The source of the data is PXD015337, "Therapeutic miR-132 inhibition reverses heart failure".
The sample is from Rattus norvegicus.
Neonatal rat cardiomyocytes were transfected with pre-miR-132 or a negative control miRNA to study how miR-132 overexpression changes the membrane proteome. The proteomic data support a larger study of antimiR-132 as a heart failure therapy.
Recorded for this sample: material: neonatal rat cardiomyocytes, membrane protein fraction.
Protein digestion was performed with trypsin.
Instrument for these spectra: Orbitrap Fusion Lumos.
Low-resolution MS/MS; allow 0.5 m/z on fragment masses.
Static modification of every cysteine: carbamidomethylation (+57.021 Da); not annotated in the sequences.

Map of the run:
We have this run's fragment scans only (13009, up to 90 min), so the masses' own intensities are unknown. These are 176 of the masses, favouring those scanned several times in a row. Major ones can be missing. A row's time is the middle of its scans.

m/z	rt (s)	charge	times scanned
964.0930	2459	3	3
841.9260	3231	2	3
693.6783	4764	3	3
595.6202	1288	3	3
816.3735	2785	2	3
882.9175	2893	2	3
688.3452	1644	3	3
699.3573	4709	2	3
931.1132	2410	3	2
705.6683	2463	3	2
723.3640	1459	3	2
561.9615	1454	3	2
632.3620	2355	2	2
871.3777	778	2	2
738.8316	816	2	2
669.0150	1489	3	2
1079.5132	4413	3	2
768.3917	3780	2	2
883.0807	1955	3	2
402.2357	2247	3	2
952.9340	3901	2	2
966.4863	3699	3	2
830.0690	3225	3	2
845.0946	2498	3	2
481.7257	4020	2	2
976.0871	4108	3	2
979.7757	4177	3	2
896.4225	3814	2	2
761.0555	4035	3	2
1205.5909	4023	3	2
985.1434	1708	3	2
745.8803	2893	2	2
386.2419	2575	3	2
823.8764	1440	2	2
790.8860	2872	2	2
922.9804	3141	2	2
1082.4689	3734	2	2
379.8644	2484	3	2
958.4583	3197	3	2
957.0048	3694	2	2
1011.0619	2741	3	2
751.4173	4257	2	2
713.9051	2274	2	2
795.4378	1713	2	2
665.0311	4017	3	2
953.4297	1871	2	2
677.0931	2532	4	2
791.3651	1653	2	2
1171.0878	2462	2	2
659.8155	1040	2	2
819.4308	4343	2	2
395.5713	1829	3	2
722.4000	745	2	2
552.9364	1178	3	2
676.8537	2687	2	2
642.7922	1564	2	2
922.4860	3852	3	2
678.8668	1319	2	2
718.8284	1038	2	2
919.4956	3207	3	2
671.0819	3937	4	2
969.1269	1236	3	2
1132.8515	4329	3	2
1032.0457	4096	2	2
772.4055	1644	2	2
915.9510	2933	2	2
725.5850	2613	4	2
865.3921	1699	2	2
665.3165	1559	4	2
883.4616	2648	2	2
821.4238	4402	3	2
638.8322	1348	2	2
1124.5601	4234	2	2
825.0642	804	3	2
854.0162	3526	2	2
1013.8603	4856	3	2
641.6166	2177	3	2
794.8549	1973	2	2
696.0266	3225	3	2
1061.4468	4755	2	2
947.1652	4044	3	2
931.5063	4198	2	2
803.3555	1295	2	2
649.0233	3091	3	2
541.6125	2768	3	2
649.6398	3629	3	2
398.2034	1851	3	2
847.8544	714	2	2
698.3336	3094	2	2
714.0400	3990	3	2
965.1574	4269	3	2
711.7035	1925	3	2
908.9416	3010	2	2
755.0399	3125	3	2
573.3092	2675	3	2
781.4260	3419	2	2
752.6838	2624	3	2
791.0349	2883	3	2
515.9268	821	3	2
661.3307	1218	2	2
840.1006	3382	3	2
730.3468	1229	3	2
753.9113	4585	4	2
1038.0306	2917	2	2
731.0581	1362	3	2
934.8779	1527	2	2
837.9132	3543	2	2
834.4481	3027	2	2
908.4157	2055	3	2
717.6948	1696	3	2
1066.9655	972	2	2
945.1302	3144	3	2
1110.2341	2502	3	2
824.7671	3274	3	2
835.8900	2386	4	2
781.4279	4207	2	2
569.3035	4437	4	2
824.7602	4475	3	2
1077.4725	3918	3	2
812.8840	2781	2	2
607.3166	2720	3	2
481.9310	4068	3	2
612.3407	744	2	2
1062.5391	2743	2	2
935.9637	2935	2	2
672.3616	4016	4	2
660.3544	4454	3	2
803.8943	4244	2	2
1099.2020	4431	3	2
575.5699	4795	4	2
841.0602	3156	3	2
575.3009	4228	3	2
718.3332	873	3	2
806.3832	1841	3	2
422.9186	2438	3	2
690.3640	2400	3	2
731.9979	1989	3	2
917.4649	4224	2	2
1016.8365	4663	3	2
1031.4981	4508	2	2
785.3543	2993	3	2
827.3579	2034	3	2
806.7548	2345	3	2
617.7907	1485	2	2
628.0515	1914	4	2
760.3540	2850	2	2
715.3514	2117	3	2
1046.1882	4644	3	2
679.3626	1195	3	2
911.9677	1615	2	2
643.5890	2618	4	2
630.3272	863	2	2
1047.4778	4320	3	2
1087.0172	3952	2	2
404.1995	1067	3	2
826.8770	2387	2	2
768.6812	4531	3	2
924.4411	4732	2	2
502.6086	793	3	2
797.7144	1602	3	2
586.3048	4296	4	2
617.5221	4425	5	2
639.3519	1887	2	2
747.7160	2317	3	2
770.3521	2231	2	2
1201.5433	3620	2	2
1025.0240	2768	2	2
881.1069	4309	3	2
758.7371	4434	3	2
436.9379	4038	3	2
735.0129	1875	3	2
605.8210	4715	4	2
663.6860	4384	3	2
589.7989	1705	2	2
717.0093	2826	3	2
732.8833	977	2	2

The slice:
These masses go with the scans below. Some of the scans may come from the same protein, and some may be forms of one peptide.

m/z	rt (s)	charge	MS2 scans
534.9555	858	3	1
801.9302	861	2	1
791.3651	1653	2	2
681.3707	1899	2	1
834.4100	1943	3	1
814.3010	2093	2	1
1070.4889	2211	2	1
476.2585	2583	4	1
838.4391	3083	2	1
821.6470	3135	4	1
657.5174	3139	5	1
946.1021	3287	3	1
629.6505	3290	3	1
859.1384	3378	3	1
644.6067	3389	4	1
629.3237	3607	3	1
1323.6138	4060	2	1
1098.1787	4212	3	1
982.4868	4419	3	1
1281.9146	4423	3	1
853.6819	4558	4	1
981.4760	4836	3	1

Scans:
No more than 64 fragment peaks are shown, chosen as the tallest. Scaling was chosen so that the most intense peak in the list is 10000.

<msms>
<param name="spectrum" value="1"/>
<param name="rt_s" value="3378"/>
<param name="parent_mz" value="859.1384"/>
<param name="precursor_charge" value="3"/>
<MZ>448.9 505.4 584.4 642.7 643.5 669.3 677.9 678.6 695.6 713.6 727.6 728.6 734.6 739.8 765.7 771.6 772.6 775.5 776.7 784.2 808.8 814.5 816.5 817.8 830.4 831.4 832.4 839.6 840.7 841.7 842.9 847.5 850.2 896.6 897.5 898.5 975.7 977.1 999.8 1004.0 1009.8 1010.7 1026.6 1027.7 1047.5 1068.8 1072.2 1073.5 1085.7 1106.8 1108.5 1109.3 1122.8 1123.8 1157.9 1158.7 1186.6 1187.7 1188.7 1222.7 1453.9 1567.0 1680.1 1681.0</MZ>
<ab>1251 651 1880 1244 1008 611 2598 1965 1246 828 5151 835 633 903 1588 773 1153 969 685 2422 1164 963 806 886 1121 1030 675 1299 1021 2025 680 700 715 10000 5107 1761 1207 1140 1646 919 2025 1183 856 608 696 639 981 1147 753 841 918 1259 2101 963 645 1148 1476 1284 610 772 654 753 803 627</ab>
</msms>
Top hit: GVAEVLRDGECPAVIIPSKPLAQR
Assignment confidence: fairly confident
Peak assignments:
mz,ion
448.9,y8++
505.4,y9++
584.4,y5+
642.7,b12++
677.9,b13++
695.6,y13++
727.6,b14++
784.2,b15++
896.6,y8+
1004.0,y18++
1009.8,y9+
1010.7,y9+ iso1
1026.6,b10+
1027.7,b10+ iso1
1122.8,y10+
1123.8,y10+ iso1
1186.6,b11+
1187.7,b11+ iso1
1453.9,b14+
1567.0,b15+

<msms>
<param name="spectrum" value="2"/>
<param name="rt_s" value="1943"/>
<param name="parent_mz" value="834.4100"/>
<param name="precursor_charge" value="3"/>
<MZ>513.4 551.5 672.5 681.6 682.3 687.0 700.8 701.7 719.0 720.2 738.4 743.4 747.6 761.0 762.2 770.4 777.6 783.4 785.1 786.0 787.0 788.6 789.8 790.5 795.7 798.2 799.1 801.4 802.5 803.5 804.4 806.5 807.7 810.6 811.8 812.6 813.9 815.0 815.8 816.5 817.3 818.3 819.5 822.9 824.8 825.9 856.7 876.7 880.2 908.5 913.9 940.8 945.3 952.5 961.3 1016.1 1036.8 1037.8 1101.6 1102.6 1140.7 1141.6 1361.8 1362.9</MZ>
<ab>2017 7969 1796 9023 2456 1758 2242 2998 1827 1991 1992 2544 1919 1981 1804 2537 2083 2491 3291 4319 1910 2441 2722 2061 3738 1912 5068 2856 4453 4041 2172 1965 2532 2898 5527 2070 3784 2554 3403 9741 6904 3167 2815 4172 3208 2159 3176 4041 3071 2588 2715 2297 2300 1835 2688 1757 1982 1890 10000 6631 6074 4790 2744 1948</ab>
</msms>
Top hit: TGKQEAQGGPWPYPSSQTQQAVR
Assignment confidence: tentative
Peak assignments:
mz,ion
551.5,y10++
681.6,y12++
700.8,b13++
743.4,b7+
783.4,b8-NH3+
822.9,y14++
880.2,y16++
1101.6,y10+
1102.6,y10+ iso1
1140.7,b11+
1141.6,b11+ iso1
1361.8,y12+
1362.9,y12+ iso1

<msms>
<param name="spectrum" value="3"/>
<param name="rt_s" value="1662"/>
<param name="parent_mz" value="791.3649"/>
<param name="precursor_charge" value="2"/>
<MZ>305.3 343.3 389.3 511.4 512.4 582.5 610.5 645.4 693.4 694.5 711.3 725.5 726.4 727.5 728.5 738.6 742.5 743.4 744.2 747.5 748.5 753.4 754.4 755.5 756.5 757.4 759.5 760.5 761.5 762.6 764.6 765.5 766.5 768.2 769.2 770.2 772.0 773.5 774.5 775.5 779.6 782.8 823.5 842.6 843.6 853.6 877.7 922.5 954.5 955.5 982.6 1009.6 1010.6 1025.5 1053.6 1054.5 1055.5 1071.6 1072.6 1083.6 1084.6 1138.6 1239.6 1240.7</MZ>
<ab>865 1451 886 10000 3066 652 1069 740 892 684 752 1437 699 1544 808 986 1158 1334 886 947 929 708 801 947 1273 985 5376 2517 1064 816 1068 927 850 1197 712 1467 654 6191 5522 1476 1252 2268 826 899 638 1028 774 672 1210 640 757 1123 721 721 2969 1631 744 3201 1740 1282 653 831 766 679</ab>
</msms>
Top hit: MQALESYPANENSK
Assignment confidence: fairly confident
Peak assignments:
mz,ion
645.4,y6-NH3+
759.5,y7+
760.5,y7+ iso1
823.5,b7+
922.5,y8+
1009.6,y9+
1010.6,y9+ iso1
1138.6,y10+

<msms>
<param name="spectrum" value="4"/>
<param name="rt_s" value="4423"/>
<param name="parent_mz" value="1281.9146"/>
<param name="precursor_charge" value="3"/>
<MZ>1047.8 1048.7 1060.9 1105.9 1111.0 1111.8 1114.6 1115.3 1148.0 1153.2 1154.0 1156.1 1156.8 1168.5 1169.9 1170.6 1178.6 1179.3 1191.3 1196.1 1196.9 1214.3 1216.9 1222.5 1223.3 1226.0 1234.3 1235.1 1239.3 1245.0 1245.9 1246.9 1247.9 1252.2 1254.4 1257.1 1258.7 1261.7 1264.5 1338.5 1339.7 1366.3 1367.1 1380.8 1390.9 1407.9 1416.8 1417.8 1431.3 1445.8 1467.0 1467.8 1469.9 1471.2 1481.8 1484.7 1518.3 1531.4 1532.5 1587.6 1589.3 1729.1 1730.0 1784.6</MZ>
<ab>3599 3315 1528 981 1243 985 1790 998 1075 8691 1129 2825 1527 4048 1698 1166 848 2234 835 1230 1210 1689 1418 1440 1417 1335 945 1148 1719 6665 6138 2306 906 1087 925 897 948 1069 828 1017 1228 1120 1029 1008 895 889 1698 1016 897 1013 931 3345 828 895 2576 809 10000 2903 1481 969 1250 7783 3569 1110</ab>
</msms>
Top hit: MQEPGQIVETYTEEDPEGAMSVVSVETSDDGTTRR
Assignment confidence: tentative
Peak assignments:
mz,ion
1047.8,y20++
1234.3,y23++
1366.3,y25++
1416.8,y26++
1587.6,y29++

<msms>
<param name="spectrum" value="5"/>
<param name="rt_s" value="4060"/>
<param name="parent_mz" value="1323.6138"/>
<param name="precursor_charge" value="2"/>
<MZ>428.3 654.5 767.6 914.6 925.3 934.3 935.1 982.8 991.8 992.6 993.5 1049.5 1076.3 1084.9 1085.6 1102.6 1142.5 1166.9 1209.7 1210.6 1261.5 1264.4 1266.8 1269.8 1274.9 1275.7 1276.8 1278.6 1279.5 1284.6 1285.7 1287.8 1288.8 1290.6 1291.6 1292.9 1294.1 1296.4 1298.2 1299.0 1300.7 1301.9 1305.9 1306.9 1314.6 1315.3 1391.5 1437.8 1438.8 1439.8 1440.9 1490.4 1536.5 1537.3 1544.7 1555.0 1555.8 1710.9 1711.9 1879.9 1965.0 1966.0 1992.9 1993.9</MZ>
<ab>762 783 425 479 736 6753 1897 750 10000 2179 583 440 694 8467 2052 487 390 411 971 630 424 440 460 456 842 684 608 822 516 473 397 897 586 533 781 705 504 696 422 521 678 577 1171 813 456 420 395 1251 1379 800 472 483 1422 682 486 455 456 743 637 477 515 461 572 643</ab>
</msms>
Top hit: YTVDADDRSGEYSCIFLPEPVGR
Assignment confidence: confident
Peak assignments:
mz,ion
428.3,y4+
654.5,y6+
767.6,y7+
914.6,y8+
934.3,y16++
991.8,y17++
1084.9,y19++
1209.7,b11+
1210.6,b11+ iso1
1274.9,y11+
1275.7,y11+ iso1
1314.6,parent-H2O++
1437.8,y12+
1438.8,y12+ iso1
1710.9,y15+
1711.9,y15+ iso1
1879.9,b16+
1992.9,b17+
1993.9,b17+ iso1

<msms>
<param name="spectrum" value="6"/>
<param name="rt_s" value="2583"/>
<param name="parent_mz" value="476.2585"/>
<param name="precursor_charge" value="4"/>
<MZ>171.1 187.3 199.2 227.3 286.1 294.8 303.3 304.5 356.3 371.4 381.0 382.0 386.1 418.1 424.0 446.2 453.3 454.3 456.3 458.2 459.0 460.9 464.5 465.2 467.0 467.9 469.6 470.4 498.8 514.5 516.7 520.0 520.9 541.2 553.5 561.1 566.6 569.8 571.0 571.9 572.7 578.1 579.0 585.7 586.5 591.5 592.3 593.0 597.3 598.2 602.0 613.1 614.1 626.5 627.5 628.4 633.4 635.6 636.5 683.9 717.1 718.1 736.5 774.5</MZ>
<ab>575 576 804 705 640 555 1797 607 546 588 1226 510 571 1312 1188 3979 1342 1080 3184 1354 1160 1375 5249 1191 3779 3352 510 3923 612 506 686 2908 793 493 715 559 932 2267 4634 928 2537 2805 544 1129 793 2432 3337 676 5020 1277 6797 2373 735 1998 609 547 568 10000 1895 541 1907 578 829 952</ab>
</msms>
Top hit: LGGQNYELHPEKYILK
Assignment confidence: confident
Peak assignments:
mz,ion
171.1,b2+
424.0,y10+++
453.3,b5-NH3+
456.3,b12+++
470.4,b5+
514.5,y8++
571.0,y9++
578.1,y14+++
597.3,y15+++
626.5,y10-H2O++
633.4,b6+
635.6,y10++
683.9,b12++
717.1,y11++

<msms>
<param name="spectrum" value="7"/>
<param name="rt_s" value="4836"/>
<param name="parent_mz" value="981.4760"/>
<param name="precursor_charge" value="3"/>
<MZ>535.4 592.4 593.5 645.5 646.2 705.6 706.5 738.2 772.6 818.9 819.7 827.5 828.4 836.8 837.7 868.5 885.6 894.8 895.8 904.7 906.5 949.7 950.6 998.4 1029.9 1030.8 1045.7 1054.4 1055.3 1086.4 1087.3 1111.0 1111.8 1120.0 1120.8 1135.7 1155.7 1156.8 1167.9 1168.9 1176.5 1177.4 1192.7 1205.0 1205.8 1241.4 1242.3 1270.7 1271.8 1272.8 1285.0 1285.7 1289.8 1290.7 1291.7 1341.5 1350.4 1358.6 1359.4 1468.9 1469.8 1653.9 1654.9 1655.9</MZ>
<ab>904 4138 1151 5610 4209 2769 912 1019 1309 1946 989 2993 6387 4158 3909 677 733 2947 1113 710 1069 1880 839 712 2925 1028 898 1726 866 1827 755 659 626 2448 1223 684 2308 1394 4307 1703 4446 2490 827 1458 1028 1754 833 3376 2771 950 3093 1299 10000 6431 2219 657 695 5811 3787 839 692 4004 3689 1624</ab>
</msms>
Top hit: NIFSFYLNRDPTGQPGGELMLGGTDSR
Assignment confidence: confident
Peak assignments:
mz,ion
535.4,y5+
592.4,y6+
593.5,y6+ iso1
645.5,y13++
705.6,y7+
706.5,y7+ iso1
738.2,y15++
772.6,b6+
827.5,b14++
836.8,y17++
868.5,b7-NH3+
885.6,b7+
894.8,y18++
904.7,b16++
949.7,y9+
950.6,y9+ iso1
1029.9,y20++
1054.4,b19++
1086.4,y21++
1120.0,b20++
1135.7,y11+
1155.7,b9+
1156.8,b9+ iso1
1167.9,y22++
1176.5,b21++
1192.7,y12+
1205.0,b22++
1241.4,y23++
1270.7,b10+
1271.8,b10+ iso1
1285.0,y24++
1289.8,y13+
1290.7,y13+ iso1
1341.5,b25++
1358.6,y25++
1468.9,b12+
1469.8,b12+ iso1
1653.9,b14+
1654.9,b14+ iso1

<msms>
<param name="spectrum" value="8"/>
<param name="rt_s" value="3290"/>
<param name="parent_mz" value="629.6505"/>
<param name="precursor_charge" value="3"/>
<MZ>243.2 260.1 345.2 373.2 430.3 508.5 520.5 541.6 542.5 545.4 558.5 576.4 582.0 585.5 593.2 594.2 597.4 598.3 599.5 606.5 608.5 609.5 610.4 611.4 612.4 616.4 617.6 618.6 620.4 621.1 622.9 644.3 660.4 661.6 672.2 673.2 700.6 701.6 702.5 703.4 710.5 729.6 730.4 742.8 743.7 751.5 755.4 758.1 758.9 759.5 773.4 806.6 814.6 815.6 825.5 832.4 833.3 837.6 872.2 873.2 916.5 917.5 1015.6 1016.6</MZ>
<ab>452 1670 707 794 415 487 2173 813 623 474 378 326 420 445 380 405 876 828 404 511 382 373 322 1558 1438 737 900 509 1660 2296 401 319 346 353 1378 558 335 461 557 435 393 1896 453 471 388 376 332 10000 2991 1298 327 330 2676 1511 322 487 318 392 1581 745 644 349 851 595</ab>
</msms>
Top hit: SGDLGDMEPLKGAPLMQK
Assignment confidence: confident
Peak assignments:
mz,ion
260.1,b3+
373.2,b4+
430.3,b5+
541.6,y10++
545.4,b6+
597.4,y11-H2O++
606.5,y11++
616.4,y5+
672.2,y12++
729.6,y13++
758.1,y14++
814.6,y15++
872.2,y16++
1015.6,b10+
1016.6,b10+ iso1

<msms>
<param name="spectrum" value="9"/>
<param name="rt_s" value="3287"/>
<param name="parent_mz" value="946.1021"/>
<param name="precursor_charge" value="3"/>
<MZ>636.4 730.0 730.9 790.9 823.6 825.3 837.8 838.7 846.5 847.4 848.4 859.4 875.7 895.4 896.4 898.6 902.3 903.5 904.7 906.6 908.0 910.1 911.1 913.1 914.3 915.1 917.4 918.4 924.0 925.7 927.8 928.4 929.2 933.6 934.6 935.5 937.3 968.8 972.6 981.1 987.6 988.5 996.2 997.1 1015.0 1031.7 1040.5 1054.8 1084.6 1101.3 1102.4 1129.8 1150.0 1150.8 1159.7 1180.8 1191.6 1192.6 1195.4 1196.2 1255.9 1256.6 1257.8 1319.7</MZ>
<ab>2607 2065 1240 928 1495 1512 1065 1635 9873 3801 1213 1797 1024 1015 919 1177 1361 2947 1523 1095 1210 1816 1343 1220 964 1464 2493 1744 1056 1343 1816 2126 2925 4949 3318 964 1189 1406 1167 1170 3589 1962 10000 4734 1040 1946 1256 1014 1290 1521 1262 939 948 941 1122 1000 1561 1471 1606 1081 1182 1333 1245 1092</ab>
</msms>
Top hit: YYLVHQEPPENFQCNAPLGMESGR
Assignment confidence: confident
Peak assignments:
mz,ion
636.4,y6+
790.9,y14++
823.6,b13++
846.5,y8+
847.4,y8+ iso1
903.5,b14++
933.6,b7+
934.6,b7+ iso1
996.2,b16++
1031.7,y10+
1101.3,b18++
1129.8,b19++
1191.6,y11+
1192.6,y11+ iso1
1255.9,y22++
1256.6,b10+
1257.8,b10+ iso1
1319.7,y12+

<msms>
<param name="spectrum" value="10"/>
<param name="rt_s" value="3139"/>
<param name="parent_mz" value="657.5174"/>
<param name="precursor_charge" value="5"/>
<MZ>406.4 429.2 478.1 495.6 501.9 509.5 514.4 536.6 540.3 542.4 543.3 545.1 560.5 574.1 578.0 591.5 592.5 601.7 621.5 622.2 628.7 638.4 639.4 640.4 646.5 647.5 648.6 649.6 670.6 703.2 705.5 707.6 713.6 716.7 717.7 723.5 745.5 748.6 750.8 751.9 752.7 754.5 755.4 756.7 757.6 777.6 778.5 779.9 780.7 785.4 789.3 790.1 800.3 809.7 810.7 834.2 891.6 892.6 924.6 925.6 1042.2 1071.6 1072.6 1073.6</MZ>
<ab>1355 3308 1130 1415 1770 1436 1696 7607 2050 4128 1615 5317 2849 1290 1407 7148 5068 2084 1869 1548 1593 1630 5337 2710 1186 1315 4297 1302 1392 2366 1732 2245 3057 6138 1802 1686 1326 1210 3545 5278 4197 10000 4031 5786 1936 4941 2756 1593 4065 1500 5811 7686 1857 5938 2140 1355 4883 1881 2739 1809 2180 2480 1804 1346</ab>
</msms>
Top hit: MKVWTSGQVEEYDLDADDINSRVEMKPK
Assignment confidence: fairly confident
Peak assignments:
mz,ion
509.5,b9++
545.1,b4+ or y9++
574.1,b10++
638.4,b11++
646.5,b5+
670.6,y17+++
713.6,y18+++
756.7,y19+++
777.6,b13++
809.7,y14++
834.2,b14++
891.6,b15++
1042.2,b18++
1071.6,y9-NH3+
1072.6,y9-NH3+ iso1

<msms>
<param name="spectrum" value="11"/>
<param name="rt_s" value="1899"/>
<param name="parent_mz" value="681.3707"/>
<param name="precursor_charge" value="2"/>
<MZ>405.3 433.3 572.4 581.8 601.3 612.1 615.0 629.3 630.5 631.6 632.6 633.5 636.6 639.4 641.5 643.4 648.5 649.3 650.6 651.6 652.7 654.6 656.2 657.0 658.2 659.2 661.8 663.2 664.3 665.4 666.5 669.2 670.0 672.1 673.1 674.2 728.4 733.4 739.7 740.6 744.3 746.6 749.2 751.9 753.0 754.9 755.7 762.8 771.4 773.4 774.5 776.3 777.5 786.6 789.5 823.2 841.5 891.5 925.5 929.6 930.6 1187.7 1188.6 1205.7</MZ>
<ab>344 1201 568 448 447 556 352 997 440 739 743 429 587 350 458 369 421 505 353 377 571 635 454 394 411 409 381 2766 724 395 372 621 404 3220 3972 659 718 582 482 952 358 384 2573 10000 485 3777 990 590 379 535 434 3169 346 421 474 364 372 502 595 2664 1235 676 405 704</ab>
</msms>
Top hit: RFEPVPAQYVR
Assignment confidence: confident
Peak assignments:
mz,ion
405.3,a3+
433.3,b3+
629.3,b5+
630.5,b5+ iso1
672.1,parent-H2O++
733.4,y6+
925.5,b8+
929.6,y8+
930.6,y8+ iso1
1205.7,y10+

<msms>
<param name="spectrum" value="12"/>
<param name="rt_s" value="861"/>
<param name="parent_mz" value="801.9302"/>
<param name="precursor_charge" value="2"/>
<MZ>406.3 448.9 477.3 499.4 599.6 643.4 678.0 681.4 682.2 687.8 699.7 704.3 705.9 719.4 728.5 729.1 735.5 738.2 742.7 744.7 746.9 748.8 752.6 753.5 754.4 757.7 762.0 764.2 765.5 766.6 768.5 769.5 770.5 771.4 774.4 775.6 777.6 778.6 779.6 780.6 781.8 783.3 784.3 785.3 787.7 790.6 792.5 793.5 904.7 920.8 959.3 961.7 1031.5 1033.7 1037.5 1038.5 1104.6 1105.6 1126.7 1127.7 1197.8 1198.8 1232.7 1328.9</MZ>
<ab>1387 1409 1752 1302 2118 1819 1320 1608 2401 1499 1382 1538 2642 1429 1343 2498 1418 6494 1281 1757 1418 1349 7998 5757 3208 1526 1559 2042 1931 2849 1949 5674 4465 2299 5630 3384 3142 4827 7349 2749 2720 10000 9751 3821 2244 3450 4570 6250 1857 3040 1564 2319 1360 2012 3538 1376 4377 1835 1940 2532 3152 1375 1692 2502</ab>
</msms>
Top hit: KLEKAENEALAMQK
Assignment confidence: confident
Peak assignments:
mz,ion
406.3,y3+
477.3,y4+
499.4,b4+
643.4,y6-H2O+
681.4,b6-H2O+ or y12++
699.7,b6+
729.1,b13++ or y13-H2O++
738.2,y13++
790.6,y7+
904.7,y8+
1033.7,y9+
1104.6,y10+
1105.6,y10+ iso1
1126.7,b10+
1197.8,b11+
1198.8,b11+ iso1
1232.7,y11+
1328.9,b12+

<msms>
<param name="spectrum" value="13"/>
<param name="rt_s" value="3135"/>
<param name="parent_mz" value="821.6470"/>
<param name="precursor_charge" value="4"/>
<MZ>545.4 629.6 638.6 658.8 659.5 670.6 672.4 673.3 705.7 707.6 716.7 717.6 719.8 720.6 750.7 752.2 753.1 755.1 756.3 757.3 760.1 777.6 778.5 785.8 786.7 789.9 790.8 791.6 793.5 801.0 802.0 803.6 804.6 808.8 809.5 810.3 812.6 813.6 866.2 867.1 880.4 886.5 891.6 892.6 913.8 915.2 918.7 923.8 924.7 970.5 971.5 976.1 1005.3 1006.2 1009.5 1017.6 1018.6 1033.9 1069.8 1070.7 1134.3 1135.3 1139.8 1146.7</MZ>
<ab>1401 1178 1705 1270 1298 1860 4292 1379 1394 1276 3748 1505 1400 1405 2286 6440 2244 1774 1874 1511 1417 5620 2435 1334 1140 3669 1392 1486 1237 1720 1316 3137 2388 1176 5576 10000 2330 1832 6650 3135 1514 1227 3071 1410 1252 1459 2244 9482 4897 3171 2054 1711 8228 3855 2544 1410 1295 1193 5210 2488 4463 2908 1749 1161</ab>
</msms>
The same neutral mass as scan 10, at another charge and at about the same time. The peaks in common include scan 10's b13++, b15++ and y14++.
Top hit: MKVWTSGQVEEYDLDADDINSRVEMKPK
Assignment confidence: confident
Peak assignments:
mz,ion
545.4,b4+
752.2,y13++
777.6,b13++
809.5,y14++
866.2,y15++
891.6,b15++
923.8,y16++
1005.3,y17++
1017.6,b9+
1069.8,y18++
1134.3,y19++
1146.7,b10+ or b20-H2O++

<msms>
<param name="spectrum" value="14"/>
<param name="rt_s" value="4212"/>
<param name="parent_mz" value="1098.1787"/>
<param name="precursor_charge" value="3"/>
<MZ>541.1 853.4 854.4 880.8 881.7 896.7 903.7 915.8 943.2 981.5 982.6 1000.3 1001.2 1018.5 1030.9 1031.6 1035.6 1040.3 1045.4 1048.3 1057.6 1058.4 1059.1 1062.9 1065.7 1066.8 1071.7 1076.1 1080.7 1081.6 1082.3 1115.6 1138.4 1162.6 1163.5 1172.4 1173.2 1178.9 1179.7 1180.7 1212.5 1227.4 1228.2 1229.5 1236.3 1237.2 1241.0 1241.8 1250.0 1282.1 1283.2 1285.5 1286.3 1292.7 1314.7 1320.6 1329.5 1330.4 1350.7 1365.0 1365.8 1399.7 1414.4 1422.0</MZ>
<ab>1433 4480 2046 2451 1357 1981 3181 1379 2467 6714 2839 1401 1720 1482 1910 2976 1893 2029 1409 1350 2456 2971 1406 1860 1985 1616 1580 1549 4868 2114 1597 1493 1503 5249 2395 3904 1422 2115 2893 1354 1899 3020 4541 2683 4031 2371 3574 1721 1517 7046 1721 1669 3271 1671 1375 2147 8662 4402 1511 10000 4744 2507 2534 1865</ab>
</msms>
Top hit: FGSCIASVQDLNQDSYNDVVVGAPLEDSHR
Assignment confidence: fairly confident
Peak assignments:
mz,ion
541.1,y10++
853.4,y7+
854.4,y7+ iso1
981.5,y9+
982.6,y9+ iso1
1001.2,y18++
1057.6,b19++
1058.4,y19++
1080.7,y10+
1081.6,y10+ iso1
1172.4,y21++
1179.7,y11+
1180.7,y11+ iso1
1236.3,y22++
1285.5,y23++
1292.7,b12+
1329.5,y24++
1365.0,y25++

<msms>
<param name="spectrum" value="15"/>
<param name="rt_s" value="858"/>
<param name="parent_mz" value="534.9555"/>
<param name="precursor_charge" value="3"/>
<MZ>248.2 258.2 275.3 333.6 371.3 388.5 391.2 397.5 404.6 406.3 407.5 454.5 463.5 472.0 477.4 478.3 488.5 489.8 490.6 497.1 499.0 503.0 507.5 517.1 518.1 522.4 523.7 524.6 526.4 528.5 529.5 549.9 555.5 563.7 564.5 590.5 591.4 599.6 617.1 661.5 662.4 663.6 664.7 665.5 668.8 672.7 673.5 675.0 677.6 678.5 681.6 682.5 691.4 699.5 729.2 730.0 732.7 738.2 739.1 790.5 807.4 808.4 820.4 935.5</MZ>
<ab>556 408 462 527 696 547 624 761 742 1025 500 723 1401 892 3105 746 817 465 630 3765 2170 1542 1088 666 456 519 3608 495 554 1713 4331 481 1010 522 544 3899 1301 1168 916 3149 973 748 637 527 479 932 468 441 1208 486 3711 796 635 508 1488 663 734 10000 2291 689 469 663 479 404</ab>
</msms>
The same neutral mass as scan 12, in a different charge state and at about the same time. The peaks in common include scan 12's b6+, y3+, y4+, y7+ and y13++.
Top hit: KLEKAENEALAMQK
Assignment confidence: confident
Peak assignments:
mz,ion
258.2,y2-NH3+
275.3,y2+
371.3,b3+
406.3,y3+
472.0,b8++
477.4,y4+
478.3,y4+ iso1
507.5,b9++
590.5,y5+
591.4,y5+ iso1
599.6,b11++
617.1,y11++
661.5,y6+
662.4,y6+ iso1
681.6,y12++
699.5,b6+
729.2,b13++ or y13-H2O++
738.2,y13++
790.5,y7+

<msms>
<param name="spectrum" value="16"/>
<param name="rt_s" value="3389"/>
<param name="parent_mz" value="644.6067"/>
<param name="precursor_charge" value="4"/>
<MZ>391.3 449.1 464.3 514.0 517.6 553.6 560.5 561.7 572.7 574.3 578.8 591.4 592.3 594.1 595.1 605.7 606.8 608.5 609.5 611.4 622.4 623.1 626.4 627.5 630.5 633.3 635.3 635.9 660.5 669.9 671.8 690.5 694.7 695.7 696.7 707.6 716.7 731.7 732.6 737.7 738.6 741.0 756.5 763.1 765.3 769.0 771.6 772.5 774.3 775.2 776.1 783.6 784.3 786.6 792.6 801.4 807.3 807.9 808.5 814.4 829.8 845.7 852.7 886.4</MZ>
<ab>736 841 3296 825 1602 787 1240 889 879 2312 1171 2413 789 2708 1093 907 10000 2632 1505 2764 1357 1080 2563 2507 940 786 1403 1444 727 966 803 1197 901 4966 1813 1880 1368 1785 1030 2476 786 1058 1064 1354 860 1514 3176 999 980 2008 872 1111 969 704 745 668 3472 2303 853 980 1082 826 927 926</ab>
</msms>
Top hit: GVAEVLRDGECPAVIIPSKPLAQR
Assignment confidence: confident
Peak assignments:
mz,ion
464.3,y13+++
514.0,b10++
633.3,b12-H2O++
695.7,y13++
807.3,y22+++

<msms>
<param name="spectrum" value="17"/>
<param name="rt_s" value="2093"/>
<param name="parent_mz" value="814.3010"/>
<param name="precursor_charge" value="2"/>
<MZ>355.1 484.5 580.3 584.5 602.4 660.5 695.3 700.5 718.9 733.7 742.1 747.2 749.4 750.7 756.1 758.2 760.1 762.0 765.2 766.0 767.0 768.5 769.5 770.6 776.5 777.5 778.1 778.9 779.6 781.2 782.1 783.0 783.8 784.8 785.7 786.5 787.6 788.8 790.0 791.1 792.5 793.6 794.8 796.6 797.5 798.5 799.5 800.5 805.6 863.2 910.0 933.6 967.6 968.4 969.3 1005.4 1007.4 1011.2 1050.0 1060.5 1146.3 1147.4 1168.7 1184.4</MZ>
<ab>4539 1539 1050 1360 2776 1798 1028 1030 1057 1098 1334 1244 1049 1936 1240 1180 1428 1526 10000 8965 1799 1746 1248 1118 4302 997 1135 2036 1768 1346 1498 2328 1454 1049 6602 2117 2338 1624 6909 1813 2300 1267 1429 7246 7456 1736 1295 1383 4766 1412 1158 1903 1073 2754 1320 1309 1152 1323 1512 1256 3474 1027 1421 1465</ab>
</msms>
Top hit: MQLASESADDDDEDS
Assignment confidence: fairly confident
Peak assignments:
mz,ion
580.3,y5+
660.5,b6+
695.3,y6+
800.5,b8-H2O+
805.6,parent-H2O++
933.6,b9+
968.4,y9+
969.3,y9+ iso1
1184.4,y11+

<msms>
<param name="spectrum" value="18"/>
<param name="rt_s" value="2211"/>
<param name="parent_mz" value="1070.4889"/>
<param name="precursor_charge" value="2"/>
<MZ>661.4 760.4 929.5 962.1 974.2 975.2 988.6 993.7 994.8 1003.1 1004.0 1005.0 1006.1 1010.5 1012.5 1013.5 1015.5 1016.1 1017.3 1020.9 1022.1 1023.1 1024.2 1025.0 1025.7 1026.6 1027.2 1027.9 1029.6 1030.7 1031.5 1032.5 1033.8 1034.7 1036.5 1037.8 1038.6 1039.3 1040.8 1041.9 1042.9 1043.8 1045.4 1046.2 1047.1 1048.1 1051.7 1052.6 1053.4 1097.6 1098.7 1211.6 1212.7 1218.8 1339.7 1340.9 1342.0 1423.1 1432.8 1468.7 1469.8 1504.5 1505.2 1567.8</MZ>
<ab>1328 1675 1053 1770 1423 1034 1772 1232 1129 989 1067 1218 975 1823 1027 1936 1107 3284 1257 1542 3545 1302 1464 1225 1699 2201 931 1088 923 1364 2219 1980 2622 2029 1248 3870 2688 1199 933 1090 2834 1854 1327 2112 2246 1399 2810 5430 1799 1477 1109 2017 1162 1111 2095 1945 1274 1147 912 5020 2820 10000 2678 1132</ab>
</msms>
Top hit: TQDDLVEQNSSYVQDSPSK
Assignment confidence: fairly confident
Peak assignments:
mz,ion
661.4,y6+
760.4,y7+
929.5,b8+
1010.5,y9+
1097.6,y10+
1098.7,y10+ iso1
1211.6,y11+
1212.7,y11+ iso1
1339.7,y12+
1340.9,y12+ iso1
1468.7,y13+
1469.8,y13+ iso1
1567.8,y14+

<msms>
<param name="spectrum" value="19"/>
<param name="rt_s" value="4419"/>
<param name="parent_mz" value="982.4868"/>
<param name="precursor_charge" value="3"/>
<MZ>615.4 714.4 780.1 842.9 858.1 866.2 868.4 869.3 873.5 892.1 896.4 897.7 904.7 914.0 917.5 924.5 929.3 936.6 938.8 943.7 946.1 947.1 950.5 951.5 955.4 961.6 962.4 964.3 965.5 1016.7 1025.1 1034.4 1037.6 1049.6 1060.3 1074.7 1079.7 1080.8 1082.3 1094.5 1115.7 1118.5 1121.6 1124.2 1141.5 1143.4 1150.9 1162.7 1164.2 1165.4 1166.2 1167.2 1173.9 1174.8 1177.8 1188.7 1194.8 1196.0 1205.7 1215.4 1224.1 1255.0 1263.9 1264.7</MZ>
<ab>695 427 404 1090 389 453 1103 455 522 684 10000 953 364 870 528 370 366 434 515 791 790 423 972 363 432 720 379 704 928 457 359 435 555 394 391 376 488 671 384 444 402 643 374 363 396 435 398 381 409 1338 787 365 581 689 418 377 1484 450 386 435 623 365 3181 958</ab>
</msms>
Top hit: VVGEFKDALRNSGGDGLGQMSLEFYQK
Assignment confidence: fairly confident
Peak assignments:
mz,ion
714.4,y5+
896.4,y7-H2O+
897.7,y24+++
1115.7,b10+

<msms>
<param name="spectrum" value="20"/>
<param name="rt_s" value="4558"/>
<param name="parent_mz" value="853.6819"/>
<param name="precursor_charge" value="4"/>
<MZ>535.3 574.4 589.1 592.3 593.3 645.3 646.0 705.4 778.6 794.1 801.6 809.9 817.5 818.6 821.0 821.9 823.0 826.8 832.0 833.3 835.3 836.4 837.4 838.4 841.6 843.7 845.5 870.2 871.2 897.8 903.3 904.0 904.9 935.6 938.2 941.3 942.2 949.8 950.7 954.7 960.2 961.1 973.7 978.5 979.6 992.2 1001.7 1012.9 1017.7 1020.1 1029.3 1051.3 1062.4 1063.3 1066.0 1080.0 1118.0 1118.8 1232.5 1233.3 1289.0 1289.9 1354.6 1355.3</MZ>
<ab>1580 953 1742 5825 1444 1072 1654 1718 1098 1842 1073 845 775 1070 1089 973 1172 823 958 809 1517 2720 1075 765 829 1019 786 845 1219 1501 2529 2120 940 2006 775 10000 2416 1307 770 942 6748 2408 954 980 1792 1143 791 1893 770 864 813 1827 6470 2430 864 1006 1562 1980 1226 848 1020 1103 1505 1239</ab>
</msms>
Relative to scan 7, the neutral mass is about 469.29 Da heavier. The peaks in common include that scan's y5+, y6+, y7+ and y13++. Shifted by that mass, divided by the ion's charge: that scan's b14++ to 1062.4 (b18++ here), b19++ to 1289.0 (b23++ here).
Top hit: LVEKNIFSFYLNRDPTGQPGGELMLGGTDSR
Assignment confidence: fairly confident
Peak assignments:
mz,ion
535.3,y5+
592.3,y6+
593.3,y6+ iso1
645.3,y13++
705.4,y7+
836.4,y8+
837.4,y8+ iso1
941.3,b25+++
960.2,b26+++
1062.4,b18++
1289.0,b23++

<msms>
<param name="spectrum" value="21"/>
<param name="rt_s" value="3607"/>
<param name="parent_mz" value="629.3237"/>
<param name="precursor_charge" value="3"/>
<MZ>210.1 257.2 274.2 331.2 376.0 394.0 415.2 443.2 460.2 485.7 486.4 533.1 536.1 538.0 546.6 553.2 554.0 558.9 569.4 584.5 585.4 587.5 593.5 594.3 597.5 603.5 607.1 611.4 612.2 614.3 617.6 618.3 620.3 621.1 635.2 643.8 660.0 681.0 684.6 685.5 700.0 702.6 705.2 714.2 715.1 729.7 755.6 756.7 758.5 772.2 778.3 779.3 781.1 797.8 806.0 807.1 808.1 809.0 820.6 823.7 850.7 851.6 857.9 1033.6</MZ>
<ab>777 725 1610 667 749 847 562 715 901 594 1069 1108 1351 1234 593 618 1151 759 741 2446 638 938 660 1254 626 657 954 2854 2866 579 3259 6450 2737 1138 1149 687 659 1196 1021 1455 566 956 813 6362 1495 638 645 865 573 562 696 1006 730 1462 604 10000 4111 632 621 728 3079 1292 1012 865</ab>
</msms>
Top hit: WSGEGTTPHLQSIFLGR
Assignment confidence: confident
Peak assignments:
mz,ion
274.2,b2+
331.2,b3+
460.2,b4+
536.1,y9++
584.5,y10++
618.3,b6+
635.2,y11++
685.5,y12++
714.2,y13++
778.3,y14++
807.1,y15++
820.6,y7+
850.7,y16++

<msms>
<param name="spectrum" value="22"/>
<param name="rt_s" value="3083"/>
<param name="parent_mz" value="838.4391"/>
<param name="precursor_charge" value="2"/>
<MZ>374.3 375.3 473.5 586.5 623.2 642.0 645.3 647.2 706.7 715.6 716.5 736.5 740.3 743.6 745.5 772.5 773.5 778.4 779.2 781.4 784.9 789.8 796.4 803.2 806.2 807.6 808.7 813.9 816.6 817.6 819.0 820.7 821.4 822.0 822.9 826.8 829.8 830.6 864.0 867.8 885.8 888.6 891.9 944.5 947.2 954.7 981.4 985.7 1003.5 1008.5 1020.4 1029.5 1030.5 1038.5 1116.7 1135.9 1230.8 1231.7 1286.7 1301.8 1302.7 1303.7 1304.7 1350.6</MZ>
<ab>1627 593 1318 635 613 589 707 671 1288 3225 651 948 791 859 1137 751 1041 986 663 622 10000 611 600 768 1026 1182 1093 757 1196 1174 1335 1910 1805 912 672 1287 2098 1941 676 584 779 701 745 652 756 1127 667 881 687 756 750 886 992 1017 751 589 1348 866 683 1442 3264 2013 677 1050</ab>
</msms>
Top hit: VFQANNDATELVLNK
Assignment confidence: confident
Peak assignments:
mz,ion
374.3,y3+
375.3,b3+
473.5,y4+
586.5,y5+
715.6,y6+
716.5,y6+ iso1
772.5,b7-NH3+
816.6,y7+
829.8,parent-H2O++
944.5,b9-NH3+
985.7,y9-NH3+
1116.7,y10+
1230.8,y11+
1231.7,y11+ iso1
1301.8,y12+
1302.7,b12+
1303.7,b12+ iso1

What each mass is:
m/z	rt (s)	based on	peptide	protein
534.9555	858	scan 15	KLEKAENEALAMQK	Bcap31
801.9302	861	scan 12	KLEKAENEALAMQK	Bcap31
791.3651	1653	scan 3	MQALESYPANENSK	Rnmt
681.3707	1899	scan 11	RFEPVPAQYVR	Nrp2
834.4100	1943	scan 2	TGKQEAQGGPWPYPSSQTQQAVR (uncertain)	Dab2, if the peptide is right
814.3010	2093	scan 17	MQLASESADDDDEDS	Hdgfl2
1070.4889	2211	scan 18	TQDDLVEQNSSYVQDSPSK	Rnmt
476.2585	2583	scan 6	LGGQNYELHPEKYILK	Ctsd
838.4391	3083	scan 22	VFQANNDATELVLNK	Nrp2
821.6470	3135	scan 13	MKVWTSGQVEEYDLDADDINSRVEMKPK	Aqp1
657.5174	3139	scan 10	MKVWTSGQVEEYDLDADDINSRVEMKPK	Aqp1
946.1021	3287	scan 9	YYLVHQEPPENFQCNAPLGMESGR	Nrp2
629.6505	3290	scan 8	SGDLGDMEPLKGAPLMQK	Ctnnd1
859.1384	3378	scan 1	GVAEVLRDGECPAVIIPSKPLAQR	Slc44a2
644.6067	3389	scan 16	GVAEVLRDGECPAVIIPSKPLAQR	Slc44a2
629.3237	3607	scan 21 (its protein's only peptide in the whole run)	WSGEGTTPHLQSIFLGR	Bst1 (rests on one peptide)
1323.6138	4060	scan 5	YTVDADDRSGEYSCIFLPEPVGR	Bsg
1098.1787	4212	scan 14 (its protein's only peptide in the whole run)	FGSCIASVQDLNQDSYNDVVVGAPLEDSHR	Itga11 (rests on one peptide)
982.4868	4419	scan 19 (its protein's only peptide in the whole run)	VVGEFKDALRNSGGDGLGQMSLEFYQK	Atg101 (rests on one peptide)
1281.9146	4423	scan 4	MQEPGQIVETYTEEDPEGAMSVVSVETSDDGTTRR (uncertain)	Ctnnd1, if the peptide is right
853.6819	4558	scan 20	LVEKNIFSFYLNRDPTGQPGGELMLGGTDSR	Ctsd
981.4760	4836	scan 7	NIFSFYLNRDPTGQPGGELMLGGTDSR	Ctsd

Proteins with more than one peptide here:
- Scans 3 and 18: 2 peptides of mRNA cap guanine-N(7) methyltransferase (Rnmt, Q5U2U7). These scans cover residues 43-61 and 400-413 of its 461 residues.
- Scans 6, 7 and 20: 3 peptides of Cathepsin D (Ctsd, P24268). These scans cover residues 218-248 and 337-352 of its 407 residues.
- Scans 9, 11 and 22: 3 peptides of Neuropilin-2 (Nrp2, O35276). These scans cover residues 264-287, 383-397 and 562-572 of its 925 residues.